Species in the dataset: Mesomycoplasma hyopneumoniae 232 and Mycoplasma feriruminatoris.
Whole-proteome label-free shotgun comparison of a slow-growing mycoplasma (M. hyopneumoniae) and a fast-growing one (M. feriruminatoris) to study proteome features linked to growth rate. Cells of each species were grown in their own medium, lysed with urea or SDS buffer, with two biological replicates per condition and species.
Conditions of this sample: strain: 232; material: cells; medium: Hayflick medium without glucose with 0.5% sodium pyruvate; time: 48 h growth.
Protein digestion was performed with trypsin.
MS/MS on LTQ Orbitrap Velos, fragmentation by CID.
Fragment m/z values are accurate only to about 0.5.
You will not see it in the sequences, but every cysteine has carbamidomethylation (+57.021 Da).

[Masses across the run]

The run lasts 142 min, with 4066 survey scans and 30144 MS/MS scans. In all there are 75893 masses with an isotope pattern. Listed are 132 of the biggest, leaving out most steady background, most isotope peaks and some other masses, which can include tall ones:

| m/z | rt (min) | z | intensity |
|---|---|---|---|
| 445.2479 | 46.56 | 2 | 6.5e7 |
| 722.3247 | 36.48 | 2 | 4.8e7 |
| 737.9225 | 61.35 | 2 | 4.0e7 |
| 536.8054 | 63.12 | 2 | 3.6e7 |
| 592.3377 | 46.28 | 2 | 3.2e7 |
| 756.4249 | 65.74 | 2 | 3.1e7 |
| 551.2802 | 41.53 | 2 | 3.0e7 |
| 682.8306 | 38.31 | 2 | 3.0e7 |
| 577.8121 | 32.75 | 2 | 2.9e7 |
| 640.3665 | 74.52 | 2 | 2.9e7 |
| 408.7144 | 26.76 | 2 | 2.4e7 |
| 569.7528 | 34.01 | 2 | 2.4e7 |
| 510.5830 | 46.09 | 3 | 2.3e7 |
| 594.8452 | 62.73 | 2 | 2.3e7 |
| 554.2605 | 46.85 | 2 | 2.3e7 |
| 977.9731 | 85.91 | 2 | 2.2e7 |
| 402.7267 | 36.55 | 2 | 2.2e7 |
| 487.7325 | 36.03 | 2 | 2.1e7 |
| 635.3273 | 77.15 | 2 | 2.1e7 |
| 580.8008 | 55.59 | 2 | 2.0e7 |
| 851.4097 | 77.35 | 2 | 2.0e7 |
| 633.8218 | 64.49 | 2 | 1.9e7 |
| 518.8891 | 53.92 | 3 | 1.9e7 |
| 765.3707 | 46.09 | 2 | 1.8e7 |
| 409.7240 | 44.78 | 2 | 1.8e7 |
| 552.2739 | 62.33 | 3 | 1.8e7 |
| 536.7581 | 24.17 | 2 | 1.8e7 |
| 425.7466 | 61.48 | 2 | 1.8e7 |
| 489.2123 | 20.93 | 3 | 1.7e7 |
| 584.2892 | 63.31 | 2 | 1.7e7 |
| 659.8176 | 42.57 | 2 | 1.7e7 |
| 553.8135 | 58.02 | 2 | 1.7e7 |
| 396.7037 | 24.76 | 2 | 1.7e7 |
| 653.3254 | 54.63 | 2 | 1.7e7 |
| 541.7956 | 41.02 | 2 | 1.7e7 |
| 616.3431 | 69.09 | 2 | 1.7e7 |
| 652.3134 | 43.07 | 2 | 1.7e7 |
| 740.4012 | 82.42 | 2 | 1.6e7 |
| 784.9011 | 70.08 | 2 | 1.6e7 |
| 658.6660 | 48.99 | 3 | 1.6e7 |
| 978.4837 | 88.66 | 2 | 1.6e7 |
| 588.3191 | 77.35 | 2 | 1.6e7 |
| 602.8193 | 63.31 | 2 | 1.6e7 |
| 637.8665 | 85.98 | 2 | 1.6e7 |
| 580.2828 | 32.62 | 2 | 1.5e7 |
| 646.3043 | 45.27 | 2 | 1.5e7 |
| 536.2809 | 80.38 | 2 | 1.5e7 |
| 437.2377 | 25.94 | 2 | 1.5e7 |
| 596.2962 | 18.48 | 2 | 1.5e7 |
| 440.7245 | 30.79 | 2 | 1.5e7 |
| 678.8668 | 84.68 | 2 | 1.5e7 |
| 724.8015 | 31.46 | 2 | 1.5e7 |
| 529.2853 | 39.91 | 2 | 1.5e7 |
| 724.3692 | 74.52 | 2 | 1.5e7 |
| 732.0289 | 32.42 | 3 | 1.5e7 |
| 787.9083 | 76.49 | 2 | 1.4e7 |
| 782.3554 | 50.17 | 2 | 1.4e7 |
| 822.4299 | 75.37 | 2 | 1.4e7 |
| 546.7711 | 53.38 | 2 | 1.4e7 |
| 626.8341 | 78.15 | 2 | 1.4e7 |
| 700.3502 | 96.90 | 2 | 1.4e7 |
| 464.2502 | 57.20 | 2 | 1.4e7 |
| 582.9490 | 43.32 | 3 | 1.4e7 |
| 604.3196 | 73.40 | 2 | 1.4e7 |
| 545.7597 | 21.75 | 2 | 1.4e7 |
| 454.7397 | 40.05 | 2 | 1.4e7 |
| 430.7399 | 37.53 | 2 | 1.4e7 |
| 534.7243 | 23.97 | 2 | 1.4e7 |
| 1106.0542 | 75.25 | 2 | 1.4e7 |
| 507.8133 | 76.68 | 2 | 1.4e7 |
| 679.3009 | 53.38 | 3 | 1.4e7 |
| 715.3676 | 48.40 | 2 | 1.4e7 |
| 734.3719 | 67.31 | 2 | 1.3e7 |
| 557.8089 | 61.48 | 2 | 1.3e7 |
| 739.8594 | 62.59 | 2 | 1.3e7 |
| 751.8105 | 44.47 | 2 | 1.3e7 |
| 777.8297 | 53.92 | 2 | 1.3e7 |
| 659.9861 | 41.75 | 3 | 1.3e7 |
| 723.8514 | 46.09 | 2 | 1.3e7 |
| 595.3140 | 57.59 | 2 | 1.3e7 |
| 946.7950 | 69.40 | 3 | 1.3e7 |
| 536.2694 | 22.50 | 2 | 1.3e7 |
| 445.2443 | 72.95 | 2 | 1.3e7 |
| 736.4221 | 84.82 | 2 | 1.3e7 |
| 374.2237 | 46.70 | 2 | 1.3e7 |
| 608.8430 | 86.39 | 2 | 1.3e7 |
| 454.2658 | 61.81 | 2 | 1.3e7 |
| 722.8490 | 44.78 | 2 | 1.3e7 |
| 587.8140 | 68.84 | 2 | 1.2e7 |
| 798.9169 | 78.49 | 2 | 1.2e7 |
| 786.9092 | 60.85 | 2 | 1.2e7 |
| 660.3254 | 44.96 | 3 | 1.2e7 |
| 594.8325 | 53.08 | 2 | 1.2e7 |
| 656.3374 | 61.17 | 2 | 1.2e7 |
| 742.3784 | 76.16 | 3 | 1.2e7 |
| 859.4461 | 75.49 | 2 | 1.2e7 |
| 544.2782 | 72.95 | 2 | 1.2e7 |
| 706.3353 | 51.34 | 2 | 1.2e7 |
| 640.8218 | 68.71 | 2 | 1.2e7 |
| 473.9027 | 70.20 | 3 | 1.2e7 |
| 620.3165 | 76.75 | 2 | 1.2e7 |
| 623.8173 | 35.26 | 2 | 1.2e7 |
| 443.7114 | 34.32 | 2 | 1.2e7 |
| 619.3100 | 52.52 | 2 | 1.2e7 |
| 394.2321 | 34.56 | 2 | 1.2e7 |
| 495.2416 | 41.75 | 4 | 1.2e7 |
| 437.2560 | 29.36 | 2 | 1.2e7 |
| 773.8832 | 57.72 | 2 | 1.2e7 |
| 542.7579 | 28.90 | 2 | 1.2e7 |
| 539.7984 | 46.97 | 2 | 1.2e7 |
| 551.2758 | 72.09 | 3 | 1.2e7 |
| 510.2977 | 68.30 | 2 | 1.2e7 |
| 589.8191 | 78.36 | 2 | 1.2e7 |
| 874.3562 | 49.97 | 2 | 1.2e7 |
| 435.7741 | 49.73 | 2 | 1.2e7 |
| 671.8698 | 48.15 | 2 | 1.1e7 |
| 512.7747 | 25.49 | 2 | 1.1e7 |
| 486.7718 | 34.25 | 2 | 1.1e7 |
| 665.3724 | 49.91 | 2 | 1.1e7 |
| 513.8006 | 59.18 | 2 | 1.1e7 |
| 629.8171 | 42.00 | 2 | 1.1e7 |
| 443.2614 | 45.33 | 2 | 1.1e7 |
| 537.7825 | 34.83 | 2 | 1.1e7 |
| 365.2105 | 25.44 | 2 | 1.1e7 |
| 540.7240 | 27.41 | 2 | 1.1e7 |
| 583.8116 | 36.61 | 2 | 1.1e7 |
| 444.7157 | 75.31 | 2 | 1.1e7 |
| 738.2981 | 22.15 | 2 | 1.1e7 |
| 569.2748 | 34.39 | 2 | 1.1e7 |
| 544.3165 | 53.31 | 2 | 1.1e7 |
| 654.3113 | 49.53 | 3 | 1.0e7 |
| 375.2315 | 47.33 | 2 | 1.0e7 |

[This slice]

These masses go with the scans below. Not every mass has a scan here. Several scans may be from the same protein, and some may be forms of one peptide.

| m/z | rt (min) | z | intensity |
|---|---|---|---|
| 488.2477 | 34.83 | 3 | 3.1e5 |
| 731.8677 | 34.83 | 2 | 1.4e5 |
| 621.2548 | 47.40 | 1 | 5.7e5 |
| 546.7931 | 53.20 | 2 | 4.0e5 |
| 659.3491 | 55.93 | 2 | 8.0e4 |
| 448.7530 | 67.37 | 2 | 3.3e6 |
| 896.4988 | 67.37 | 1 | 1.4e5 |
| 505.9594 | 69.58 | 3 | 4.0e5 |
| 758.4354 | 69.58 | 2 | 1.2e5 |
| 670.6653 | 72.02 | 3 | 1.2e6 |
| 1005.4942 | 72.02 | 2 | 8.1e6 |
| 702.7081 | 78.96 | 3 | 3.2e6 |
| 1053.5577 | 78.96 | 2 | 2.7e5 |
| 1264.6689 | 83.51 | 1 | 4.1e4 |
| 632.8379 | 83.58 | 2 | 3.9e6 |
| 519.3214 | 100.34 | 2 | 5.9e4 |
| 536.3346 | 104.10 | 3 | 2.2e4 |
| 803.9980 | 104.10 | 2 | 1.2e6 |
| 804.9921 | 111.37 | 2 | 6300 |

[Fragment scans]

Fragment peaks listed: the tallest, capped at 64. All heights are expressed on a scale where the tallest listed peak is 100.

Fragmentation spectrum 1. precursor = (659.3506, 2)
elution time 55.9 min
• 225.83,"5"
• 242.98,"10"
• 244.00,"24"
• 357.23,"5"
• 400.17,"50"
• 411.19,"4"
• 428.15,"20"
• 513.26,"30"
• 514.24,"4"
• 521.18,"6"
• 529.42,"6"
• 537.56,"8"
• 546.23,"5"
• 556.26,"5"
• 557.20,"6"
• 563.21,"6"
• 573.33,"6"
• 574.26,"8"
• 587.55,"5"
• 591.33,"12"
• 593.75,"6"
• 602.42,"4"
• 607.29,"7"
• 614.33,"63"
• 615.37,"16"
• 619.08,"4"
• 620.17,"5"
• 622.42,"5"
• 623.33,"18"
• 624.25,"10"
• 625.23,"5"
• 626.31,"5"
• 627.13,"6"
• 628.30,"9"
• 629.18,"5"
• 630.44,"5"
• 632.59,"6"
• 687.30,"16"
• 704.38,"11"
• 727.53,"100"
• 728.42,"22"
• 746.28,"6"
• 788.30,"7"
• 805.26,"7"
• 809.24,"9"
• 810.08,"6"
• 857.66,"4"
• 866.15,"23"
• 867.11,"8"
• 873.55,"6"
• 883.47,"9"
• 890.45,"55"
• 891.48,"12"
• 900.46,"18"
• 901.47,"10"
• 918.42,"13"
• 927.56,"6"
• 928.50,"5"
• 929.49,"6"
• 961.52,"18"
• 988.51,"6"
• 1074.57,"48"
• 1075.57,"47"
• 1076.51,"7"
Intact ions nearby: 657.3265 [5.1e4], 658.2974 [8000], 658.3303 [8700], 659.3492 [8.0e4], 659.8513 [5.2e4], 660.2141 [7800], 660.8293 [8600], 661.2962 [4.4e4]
Assignments: 244.00 is y2 +PQ, 400.17 is y3 +R, 513.26 is y4 +I, 614.33 is y5 +T, 727.53 is y6 +L, 890.45 is y7 +Y, 961.52 is y8 +A, 1075.57 is y9 +N, 602.42 is y10++ +Q, 242.98 is b2 +NQ, 357.23 is b3 +N, 428.15 is b4 +A, 591.33 is b5 +Y, 704.38 is b6 +L, 805.26 is b7 +T, 918.42 is b8 +I, 1074.57 is b9 +R, 873.55 is y7-NH3, 411.19 is b4-NH3, 573.33 is b5-H2O, 574.26 is b5-NH3, 687.30 is b6-NH3, 788.30 is b7-NH3, 900.46 is b8-H2O, 563.21 is a5, 514.24 is y4 M+1, 615.37 is y5 M+1, 728.42 is y6 M+1, 891.48 is y7 M+1, 901.47 is b8-H2O M+1, 1076.51 is y9 M+1
Best match: NQNAYLTIRPQ, 0.99

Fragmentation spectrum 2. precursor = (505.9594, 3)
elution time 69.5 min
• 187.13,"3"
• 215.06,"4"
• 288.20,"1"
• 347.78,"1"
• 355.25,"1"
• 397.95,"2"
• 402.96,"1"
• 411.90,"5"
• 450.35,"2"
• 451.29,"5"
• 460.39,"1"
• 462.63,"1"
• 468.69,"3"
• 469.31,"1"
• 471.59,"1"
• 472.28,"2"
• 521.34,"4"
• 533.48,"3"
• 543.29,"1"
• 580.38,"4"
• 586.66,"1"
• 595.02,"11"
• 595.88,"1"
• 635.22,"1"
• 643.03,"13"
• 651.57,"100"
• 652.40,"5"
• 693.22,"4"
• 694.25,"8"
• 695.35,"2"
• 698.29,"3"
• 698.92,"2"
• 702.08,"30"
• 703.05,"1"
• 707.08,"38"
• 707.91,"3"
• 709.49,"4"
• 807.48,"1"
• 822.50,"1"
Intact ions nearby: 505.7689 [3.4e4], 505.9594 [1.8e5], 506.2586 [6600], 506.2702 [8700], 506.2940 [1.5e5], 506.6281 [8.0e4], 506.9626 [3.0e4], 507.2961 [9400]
Assignments: 451.29 is y3 +YLR, 580.38 is y4 +E, 694.25 is y5 +N, 595.02 is y9++, 651.57 is y10++ +I, 702.08 is y11++ +T, 215.06 is b2 +LT, 709.49 is b6, 411.90 is b7++ +I, 533.48 is b9++ +NE, 187.13 is a2, 695.35 is y5 M+1
Best match: LTIRPQINEYLR, 0.99

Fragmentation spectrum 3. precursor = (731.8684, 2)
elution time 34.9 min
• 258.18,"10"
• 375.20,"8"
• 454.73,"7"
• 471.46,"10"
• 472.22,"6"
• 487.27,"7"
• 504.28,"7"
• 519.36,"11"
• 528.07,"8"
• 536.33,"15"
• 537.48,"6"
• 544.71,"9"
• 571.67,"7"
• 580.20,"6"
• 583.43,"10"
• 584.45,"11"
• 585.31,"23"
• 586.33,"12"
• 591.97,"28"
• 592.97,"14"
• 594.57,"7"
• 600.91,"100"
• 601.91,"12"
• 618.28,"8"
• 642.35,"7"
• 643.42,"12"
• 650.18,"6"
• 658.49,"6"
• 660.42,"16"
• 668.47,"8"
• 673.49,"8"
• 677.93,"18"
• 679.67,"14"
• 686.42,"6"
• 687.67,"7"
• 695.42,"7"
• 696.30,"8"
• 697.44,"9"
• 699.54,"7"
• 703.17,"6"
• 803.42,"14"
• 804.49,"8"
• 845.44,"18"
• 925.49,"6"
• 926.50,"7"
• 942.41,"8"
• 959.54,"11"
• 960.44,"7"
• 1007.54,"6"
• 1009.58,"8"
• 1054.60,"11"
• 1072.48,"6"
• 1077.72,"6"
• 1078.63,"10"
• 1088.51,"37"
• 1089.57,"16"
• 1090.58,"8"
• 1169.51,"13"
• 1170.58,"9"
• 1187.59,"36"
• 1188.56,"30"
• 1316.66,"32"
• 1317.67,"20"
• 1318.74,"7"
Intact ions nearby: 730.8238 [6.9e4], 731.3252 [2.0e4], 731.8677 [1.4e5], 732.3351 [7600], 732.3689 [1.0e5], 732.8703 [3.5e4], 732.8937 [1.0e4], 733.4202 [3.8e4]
Assignments: 375.20 is y3 +VEK, 618.28 is y5 +NE, 803.42 is y7 +GQ, 1072.48 is y9 +LR, 600.91 is y10++ +Q, 658.49 is y11++ +D, 660.42 is b5, 845.44 is b7 +GQ, 1088.51 is b9 +NE, 1187.59 is b10 +V, 1316.66 is b11 +E, 258.18 is y2-H2O, 1054.60 is y9-H2O, 591.97 is y10-H2O++, 642.35 is b5-H2O, 643.42 is b5-NH3, 1169.51 is b10-H2O, 471.46 is y8-H2O++ or b8-H2O++, 942.41 is b8-NH3 or y8-NH3, 959.54 is y8 or b8, 804.49 is y7 M+1, 1089.57 is b9 M+1, 1188.56 is b10 M+1, 1317.67 is b11 M+1
Best match: FDQLRGQNEVEK, 0.99

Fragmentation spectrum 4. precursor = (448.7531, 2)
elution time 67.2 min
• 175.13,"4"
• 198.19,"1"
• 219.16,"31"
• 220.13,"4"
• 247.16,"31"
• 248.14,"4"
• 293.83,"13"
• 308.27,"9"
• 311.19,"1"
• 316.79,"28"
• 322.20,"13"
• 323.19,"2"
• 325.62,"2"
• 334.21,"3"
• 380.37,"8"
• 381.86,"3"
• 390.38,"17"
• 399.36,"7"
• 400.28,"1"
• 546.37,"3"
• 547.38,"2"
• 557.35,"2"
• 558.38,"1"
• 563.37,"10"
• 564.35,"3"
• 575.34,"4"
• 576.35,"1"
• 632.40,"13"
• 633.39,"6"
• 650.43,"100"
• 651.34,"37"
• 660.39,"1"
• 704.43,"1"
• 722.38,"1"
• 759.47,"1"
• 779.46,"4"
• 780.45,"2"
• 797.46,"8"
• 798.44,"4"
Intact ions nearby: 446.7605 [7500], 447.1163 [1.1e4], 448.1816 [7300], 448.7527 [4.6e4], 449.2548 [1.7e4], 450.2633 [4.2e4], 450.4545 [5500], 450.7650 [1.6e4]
Assignments: 175.13 is y1 +R, 322.20 is y2 +F, 563.37 is y4 +QI, 650.43 is y5 +S, 797.46 is y6 +F, 399.36 is y6++, 247.16 is b2 +VF, 334.21 is b3 +S, 575.34 is b5 +QI, 722.38 is b6 +F, 546.37 is y4-NH3, 632.40 is y5-H2O, 316.79 is y5-H2O++, 779.46 is y6-H2O, 390.38 is y6-H2O++, 557.35 is b5-H2O, 704.43 is b6-H2O, 219.16 is a2, 564.35 is y4 M+1, 576.35 is b5 M+1, 651.34 is y5 M+1, 798.44 is y6 M+1
Best match: VFSQIFR, 0.99

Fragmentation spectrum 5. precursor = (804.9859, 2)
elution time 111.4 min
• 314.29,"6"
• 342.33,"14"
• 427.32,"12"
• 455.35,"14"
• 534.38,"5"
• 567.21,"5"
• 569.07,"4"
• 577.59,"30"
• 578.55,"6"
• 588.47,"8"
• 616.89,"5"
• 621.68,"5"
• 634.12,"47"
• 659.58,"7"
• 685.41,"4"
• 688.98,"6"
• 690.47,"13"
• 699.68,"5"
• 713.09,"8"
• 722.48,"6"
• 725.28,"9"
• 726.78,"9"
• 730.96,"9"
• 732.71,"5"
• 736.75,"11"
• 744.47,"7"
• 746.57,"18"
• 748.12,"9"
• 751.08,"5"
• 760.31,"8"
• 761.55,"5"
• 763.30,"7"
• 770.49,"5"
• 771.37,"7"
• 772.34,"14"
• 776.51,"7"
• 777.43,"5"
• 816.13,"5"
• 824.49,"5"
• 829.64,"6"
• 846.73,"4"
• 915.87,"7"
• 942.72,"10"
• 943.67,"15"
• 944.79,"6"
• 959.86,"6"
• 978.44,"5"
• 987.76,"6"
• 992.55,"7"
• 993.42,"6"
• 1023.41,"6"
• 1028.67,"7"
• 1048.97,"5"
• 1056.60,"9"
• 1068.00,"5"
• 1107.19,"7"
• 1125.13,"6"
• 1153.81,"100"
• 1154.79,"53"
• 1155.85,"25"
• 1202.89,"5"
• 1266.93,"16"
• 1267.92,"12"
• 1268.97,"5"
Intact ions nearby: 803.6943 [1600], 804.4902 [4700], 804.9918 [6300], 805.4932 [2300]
Assignments: 588.47 is y6, 659.58 is y7 +A, 829.64 is y9 +GL, 943.67 is y10 +N, 1056.60 is y11 +I, 1153.81 is y12 +P, 577.59 is y12++, 1266.93 is y13 +L, 634.12 is y13++, 690.47 is y14++ +I, 342.33 is b3 +N(+0.98)LI, 455.35 is b4 +L, 534.38 is b5-H2O, 1202.89 is b12-H2O, 427.32 is a4, 944.79 is y10 M+1, 1154.79 is y12 M+1, 1267.92 is y13 M+1
Best match: N(+0.98)LILPINGLASIGAIK at M+1, 0.90

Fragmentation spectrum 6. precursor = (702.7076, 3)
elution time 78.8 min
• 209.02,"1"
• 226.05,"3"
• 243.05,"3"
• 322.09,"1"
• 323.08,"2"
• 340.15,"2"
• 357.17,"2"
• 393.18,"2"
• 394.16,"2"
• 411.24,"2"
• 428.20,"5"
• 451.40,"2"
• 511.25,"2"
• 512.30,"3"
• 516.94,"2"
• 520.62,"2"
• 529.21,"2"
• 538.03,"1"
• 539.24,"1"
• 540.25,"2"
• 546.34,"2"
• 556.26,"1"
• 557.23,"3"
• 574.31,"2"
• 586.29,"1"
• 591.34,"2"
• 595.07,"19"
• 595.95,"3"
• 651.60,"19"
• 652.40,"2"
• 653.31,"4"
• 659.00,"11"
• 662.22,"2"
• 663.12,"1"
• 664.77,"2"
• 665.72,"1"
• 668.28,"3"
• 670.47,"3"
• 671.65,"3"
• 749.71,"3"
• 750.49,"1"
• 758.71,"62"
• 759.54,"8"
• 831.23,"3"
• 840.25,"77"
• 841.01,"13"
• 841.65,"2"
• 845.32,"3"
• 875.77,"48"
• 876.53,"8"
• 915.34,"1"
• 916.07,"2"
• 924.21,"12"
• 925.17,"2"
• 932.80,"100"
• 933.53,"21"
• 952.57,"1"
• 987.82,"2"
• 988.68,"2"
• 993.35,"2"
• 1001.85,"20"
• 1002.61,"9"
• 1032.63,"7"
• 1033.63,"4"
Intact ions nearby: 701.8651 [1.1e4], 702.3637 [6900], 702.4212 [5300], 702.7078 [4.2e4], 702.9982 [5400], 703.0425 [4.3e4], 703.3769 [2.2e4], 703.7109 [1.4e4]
Compared with scan 1, the neutral mass is about 788.41 Da heavier. Recurring here: that scan's b2, b3, b4 and b5. Shifted by that mass: that scan's y2 to 1032.63 (y8 here).
Assignments: 1032.63 is y8, 595.07 is y9++ +R, 651.60 is y10++ +I, 758.71 is y12++ +LT, 840.25 is y13++ +Y, 875.77 is y14++ +A, 932.80 is y15++ +N, 243.05 is b2 +NQ, 357.17 is b3 +N, 428.20 is b4 +A, 591.34 is b5 +Y, 411.24 is b4-NH3, 1033.63 is y8 M+1
Best match: NQNAYLTIRPQINEYLR, 0.99

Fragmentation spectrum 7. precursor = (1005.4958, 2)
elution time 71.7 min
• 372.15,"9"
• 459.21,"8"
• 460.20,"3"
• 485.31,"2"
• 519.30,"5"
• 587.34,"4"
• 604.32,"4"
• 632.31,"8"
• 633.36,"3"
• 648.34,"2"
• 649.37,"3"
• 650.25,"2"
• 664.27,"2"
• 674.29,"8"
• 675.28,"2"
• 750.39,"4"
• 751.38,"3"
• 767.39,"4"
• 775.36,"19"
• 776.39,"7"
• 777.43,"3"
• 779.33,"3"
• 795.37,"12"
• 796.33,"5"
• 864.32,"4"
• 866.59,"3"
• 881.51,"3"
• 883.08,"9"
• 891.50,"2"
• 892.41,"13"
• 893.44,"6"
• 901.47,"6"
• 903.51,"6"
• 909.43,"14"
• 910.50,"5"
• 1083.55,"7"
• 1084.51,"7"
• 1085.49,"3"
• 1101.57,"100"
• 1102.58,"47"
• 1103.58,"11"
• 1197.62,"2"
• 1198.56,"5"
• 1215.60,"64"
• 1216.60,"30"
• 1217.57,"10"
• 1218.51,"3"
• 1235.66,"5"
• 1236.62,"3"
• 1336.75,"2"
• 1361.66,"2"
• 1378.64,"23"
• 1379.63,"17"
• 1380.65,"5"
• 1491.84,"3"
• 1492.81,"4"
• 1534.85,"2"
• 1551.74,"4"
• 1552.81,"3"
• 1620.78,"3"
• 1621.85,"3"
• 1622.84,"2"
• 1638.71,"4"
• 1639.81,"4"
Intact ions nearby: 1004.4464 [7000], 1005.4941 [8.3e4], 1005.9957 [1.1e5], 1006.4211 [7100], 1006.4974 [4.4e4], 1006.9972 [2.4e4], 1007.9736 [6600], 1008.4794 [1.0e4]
Assignments: 459.21 is y4, 587.34 is y5 +Q, 674.29 is y6 +S, 775.36 is y7 +T, 903.51 is y8 +Q, 1101.57 is y10 +PT, 1215.60 is y11 +N, 1378.64 is y12 +Y, 1491.84 is y13 +L, 519.30 is b4, 632.31 is b5 +L, 795.37 is b6 +Y, 909.43 is b7 +N, 1235.66 is b10 +PTQ, 1336.75 is b11 +T, 1551.74 is b13 +SQ, 1638.71 is b14 +S, 1083.55 is y10-H2O, 1197.62 is y11-H2O, 1198.56 is y11-NH3, 1361.66 is y12-NH3, 891.50 is b7-H2O, 892.41 is b7-NH3, 1621.85 is b14-NH3, 604.32 is a5, 767.39 is a6, 881.51 is a7, 372.15 is b3-H2O or y3, 460.20 is y4 M+1, 633.36 is b5 M+1, 675.28 is y6 M+1, 776.39 is y7 M+1, 796.33 is b6 M+1, 893.44 is b7-NH3 M+1, 910.50 is b7 M+1, 1102.58 is y10 M+1, 1216.60 is y11 M+1, 1236.62 is b10 M+1, 1379.63 is y12 M+1, 1552.81 is b13 M+1, 1622.84 is b14-NH3 M+1, 1639.81 is b14 M+1
Best match: FLEELYNPTQTSQSPQK, 0.99

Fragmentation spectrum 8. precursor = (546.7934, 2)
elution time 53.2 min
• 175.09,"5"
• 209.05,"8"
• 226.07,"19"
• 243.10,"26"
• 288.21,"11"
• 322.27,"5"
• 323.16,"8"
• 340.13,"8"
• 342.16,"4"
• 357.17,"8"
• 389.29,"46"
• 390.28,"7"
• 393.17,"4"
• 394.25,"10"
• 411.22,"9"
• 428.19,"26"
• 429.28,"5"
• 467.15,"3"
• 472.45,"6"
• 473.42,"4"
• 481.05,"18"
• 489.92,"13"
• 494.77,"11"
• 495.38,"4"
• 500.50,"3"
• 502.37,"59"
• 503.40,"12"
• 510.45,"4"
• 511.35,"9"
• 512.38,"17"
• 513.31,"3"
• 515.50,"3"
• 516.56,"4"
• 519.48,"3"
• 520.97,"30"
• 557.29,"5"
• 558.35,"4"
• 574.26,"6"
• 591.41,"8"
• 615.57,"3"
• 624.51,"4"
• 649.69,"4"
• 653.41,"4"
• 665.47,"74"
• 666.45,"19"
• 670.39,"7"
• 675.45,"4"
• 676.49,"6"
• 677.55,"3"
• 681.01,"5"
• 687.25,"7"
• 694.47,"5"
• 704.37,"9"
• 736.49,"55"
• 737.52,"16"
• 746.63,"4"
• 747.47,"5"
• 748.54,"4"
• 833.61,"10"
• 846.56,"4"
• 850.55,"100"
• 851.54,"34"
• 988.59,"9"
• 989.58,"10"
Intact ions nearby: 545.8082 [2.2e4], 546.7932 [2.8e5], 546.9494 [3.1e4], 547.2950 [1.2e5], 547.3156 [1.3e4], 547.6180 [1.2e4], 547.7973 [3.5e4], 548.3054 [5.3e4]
Relative to scan 1, this peptide measures about 225.11 Da lighter. Shared peaks include that scan's b2, b3, b4, b5 and b6. Moved by the same mass: scan 1's y3 to 175.09 (y1 here), y4 to 288.21 (y2 here), y5 to 389.29 (y3 here), y6 to 502.37 (y4 here), y7 to 665.47 (y5 here).
Assignments: 175.09 is y1 +R, 288.21 is y2 +I, 389.29 is y3 +T, 502.37 is y4 +L, 665.47 is y5 +Y, 736.49 is y6 +A, 850.55 is y7 +N, 489.92 is y8++ +Q, 243.10 is b2 +NQ, 357.17 is b3 +N, 428.19 is b4 +A, 591.41 is b5 +Y, 704.37 is b6 +L, 226.07 is b2-NH3, 340.13 is b3-NH3, 411.22 is b4-NH3, 574.26 is b5-NH3, 687.25 is b6-NH3, 390.28 is y3 M+1, 429.28 is b4 M+1, 503.40 is y4 M+1, 666.45 is y5 M+1, 737.52 is y6 M+1, 851.54 is y7 M+1
Best match: NQNAYLTIR, 0.99

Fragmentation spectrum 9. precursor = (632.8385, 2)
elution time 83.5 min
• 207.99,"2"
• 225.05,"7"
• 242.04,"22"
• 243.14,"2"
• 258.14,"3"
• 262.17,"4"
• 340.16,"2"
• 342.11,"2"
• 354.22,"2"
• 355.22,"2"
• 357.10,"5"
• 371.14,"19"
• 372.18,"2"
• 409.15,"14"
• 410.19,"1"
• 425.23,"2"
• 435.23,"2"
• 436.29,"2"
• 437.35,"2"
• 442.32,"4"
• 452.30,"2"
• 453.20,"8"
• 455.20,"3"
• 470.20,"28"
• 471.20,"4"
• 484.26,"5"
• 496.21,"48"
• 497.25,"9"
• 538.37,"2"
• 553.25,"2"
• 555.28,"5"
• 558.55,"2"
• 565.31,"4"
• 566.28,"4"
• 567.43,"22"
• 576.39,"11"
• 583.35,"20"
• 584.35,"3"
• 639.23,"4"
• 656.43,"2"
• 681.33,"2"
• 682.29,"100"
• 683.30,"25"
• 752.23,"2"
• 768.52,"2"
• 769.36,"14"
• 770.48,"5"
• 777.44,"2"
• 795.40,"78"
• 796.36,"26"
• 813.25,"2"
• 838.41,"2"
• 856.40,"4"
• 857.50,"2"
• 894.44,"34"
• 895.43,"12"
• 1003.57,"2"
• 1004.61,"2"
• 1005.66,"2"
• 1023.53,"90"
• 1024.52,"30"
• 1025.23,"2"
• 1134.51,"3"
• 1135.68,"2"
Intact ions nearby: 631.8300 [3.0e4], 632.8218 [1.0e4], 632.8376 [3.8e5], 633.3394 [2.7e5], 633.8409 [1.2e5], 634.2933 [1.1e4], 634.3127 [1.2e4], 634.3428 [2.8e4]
Assignments: 262.17 is y2 +SR, 409.15 is y3 +F, 496.21 is y4 +S, 682.29 is y5 +W, 795.40 is y6 +I, 894.44 is y7 +V, 1023.53 is y8 +E, 576.39 is y9++ +Q, 242.04 is b2 +IQ, 371.14 is b3 +E, 470.20 is b4 +V, 583.35 is b5 +I, 769.36 is b6 +W, 856.40 is b7 +S, 777.44 is y6-H2O, 1134.51 is y9-NH3, 567.43 is y9-H2O++, 225.05 is b2-NH3, 452.30 is b4-H2O, 453.20 is b4-NH3, 565.31 is b5-H2O, 566.28 is b5-NH3, 838.41 is b7-H2O, 442.32 is a4, 555.28 is a5, 372.18 is b3 M+1, 410.19 is y3 M+1, 471.20 is b4 M+1, 497.25 is y4 M+1, 584.35 is b5 M+1, 683.30 is y5 M+1, 770.48 is b6 M+1, 796.36 is y6 M+1, 857.50 is b7 M+1, 895.43 is y7 M+1, 1024.52 is y8 M+1, 1135.68 is y9-NH3 M+1
Best match: IQEVIWSFSR, 0.99

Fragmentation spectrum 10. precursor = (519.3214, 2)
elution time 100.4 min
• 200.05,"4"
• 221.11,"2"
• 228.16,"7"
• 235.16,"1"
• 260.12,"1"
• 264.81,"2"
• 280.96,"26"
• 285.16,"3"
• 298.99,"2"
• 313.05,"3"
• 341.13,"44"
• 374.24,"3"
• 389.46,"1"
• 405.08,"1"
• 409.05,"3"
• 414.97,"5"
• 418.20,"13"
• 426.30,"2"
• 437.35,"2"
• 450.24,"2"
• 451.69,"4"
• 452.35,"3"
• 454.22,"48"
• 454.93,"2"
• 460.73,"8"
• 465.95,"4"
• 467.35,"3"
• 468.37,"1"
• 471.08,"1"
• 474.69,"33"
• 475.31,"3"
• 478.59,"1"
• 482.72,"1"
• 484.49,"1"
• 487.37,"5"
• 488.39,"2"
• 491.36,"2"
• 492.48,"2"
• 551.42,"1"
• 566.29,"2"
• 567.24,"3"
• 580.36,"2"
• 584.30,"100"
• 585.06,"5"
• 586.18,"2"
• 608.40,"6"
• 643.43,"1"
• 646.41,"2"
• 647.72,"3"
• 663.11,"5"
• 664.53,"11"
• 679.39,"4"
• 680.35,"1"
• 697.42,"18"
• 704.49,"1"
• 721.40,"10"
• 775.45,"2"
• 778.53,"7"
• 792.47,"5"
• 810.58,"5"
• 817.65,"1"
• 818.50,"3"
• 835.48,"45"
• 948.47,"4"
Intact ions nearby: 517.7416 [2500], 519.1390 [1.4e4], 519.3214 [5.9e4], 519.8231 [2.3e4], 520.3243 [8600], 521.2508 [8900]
Assignments: 374.24 is y4, 487.37 is y5 +I, 584.30 is y6 +P, 697.42 is y7 +L, 810.58 is y8 +I, 228.16 is b2 +NL, 341.13 is b3 +I, 454.22 is b4 +L, 664.53 is b6 +PI, 778.53 is b7 +N, 835.48 is b8 +G, 948.47 is b9 +L, 567.24 is y6-NH3, 679.39 is y7-H2O, 792.47 is y8-H2O, 818.50 is b8-NH3, 200.05 is a2, 426.30 is a4, 488.39 is y5 M+1
Best match: NLILPINGLA, 0.99

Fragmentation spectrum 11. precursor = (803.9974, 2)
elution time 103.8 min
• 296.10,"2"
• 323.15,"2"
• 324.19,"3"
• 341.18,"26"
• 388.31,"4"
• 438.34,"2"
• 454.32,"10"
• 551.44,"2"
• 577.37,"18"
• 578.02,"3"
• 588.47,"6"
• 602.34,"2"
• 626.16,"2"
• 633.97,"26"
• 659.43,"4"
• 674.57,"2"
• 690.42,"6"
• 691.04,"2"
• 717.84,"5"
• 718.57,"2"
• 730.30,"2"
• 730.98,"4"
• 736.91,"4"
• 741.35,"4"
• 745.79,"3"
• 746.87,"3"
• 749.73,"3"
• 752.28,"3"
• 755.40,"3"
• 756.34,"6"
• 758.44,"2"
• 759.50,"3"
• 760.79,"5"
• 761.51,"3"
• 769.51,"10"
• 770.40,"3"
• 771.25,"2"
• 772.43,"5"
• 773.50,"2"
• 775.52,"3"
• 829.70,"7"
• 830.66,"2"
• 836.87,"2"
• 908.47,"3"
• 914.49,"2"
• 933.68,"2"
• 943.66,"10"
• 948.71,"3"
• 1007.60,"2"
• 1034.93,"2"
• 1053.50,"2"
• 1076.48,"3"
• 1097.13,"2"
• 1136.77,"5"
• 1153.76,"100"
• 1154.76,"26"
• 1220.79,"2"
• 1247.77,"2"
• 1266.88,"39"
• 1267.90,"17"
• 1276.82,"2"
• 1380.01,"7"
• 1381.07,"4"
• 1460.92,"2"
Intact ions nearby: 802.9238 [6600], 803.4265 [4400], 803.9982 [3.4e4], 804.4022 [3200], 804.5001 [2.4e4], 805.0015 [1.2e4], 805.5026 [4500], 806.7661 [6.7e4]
Relative to scan 10, the neutral mass is about 569.35 Da heavier. Recurring here: scan 10's b3, b4 and b9. Moved by the same mass: that scan's y4 to 943.66 (y10 here), y6 to 1153.76 (y12 here), y7 to 1266.88 (y13 here), y8 to 1380.01 (y14 here).
Assignments: 388.31 is y4, 588.47 is y6 +SI, 659.43 is y7 +A, 829.70 is y9 +GL, 943.66 is y10 +N, 1153.76 is y12 +PI, 577.37 is y12++, 1266.88 is y13 +L, 633.97 is y13++, 1380.01 is y14 +I, 341.18 is b3 +NLI, 454.32 is b4 +L, 551.44 is b5 +P, 948.71 is b9, 1276.82 is b13, 1460.92 is b15 +AI, 1136.77 is y12-NH3, 324.19 is b3-NH3, 761.51 is b7-NH3, 830.66 is y9 M+1, 1154.76 is y12 M+1, 1267.90 is y13 M+1, 1381.07 is y14 M+1
Best match: NLILPINGLASIGAIK, 0.99

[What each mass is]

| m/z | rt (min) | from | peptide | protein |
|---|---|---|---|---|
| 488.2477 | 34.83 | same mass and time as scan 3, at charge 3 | FDQLRGQNEVEK | p110 |
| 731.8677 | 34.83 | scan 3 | FDQLRGQNEVEK | p110 |
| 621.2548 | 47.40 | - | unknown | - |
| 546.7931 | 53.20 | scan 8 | NQNAYLTIR | p110 |
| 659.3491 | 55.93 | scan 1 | NQNAYLTIRPQ | p110 |
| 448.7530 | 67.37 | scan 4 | VFSQIFR | p110 |
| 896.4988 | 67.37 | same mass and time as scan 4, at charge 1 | VFSQIFR | p110 |
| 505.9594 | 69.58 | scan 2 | LTIRPQINEYLR | p110 |
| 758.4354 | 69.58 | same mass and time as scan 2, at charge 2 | LTIRPQINEYLR | p110 |
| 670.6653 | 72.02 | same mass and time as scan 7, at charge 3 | FLEELYNPTQTSQSPQK | p110 |
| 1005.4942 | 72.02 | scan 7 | FLEELYNPTQTSQSPQK | p110 |
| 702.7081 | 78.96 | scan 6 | NQNAYLTIRPQINEYLR | p110 |
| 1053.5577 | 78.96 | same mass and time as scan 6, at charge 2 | NQNAYLTIRPQINEYLR | p110 |
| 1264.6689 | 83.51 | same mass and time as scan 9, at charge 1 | IQEVIWSFSR | p110 |
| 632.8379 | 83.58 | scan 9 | IQEVIWSFSR | p110 |
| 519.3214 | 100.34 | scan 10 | NLILPINGLA | p110 |
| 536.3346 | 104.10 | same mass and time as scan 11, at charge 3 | NLILPINGLASIGAIK | p110 |
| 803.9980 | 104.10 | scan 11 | NLILPINGLASIGAIK | p110 |
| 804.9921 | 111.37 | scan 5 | N(+0.98)LILPINGLASIGAIK at M+1 | p110 |

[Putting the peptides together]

- Scans 1, 2, 3, 4, 5, 6, 7, 8, 9, 10 and 11: 10 peptides of P110 membrane protein (p110, Q600G1, Mesomycoplasma hyopneumoniae). These scans cover residues 409-424, 427-450, 457-466 and 469-497 of its 1410 residues.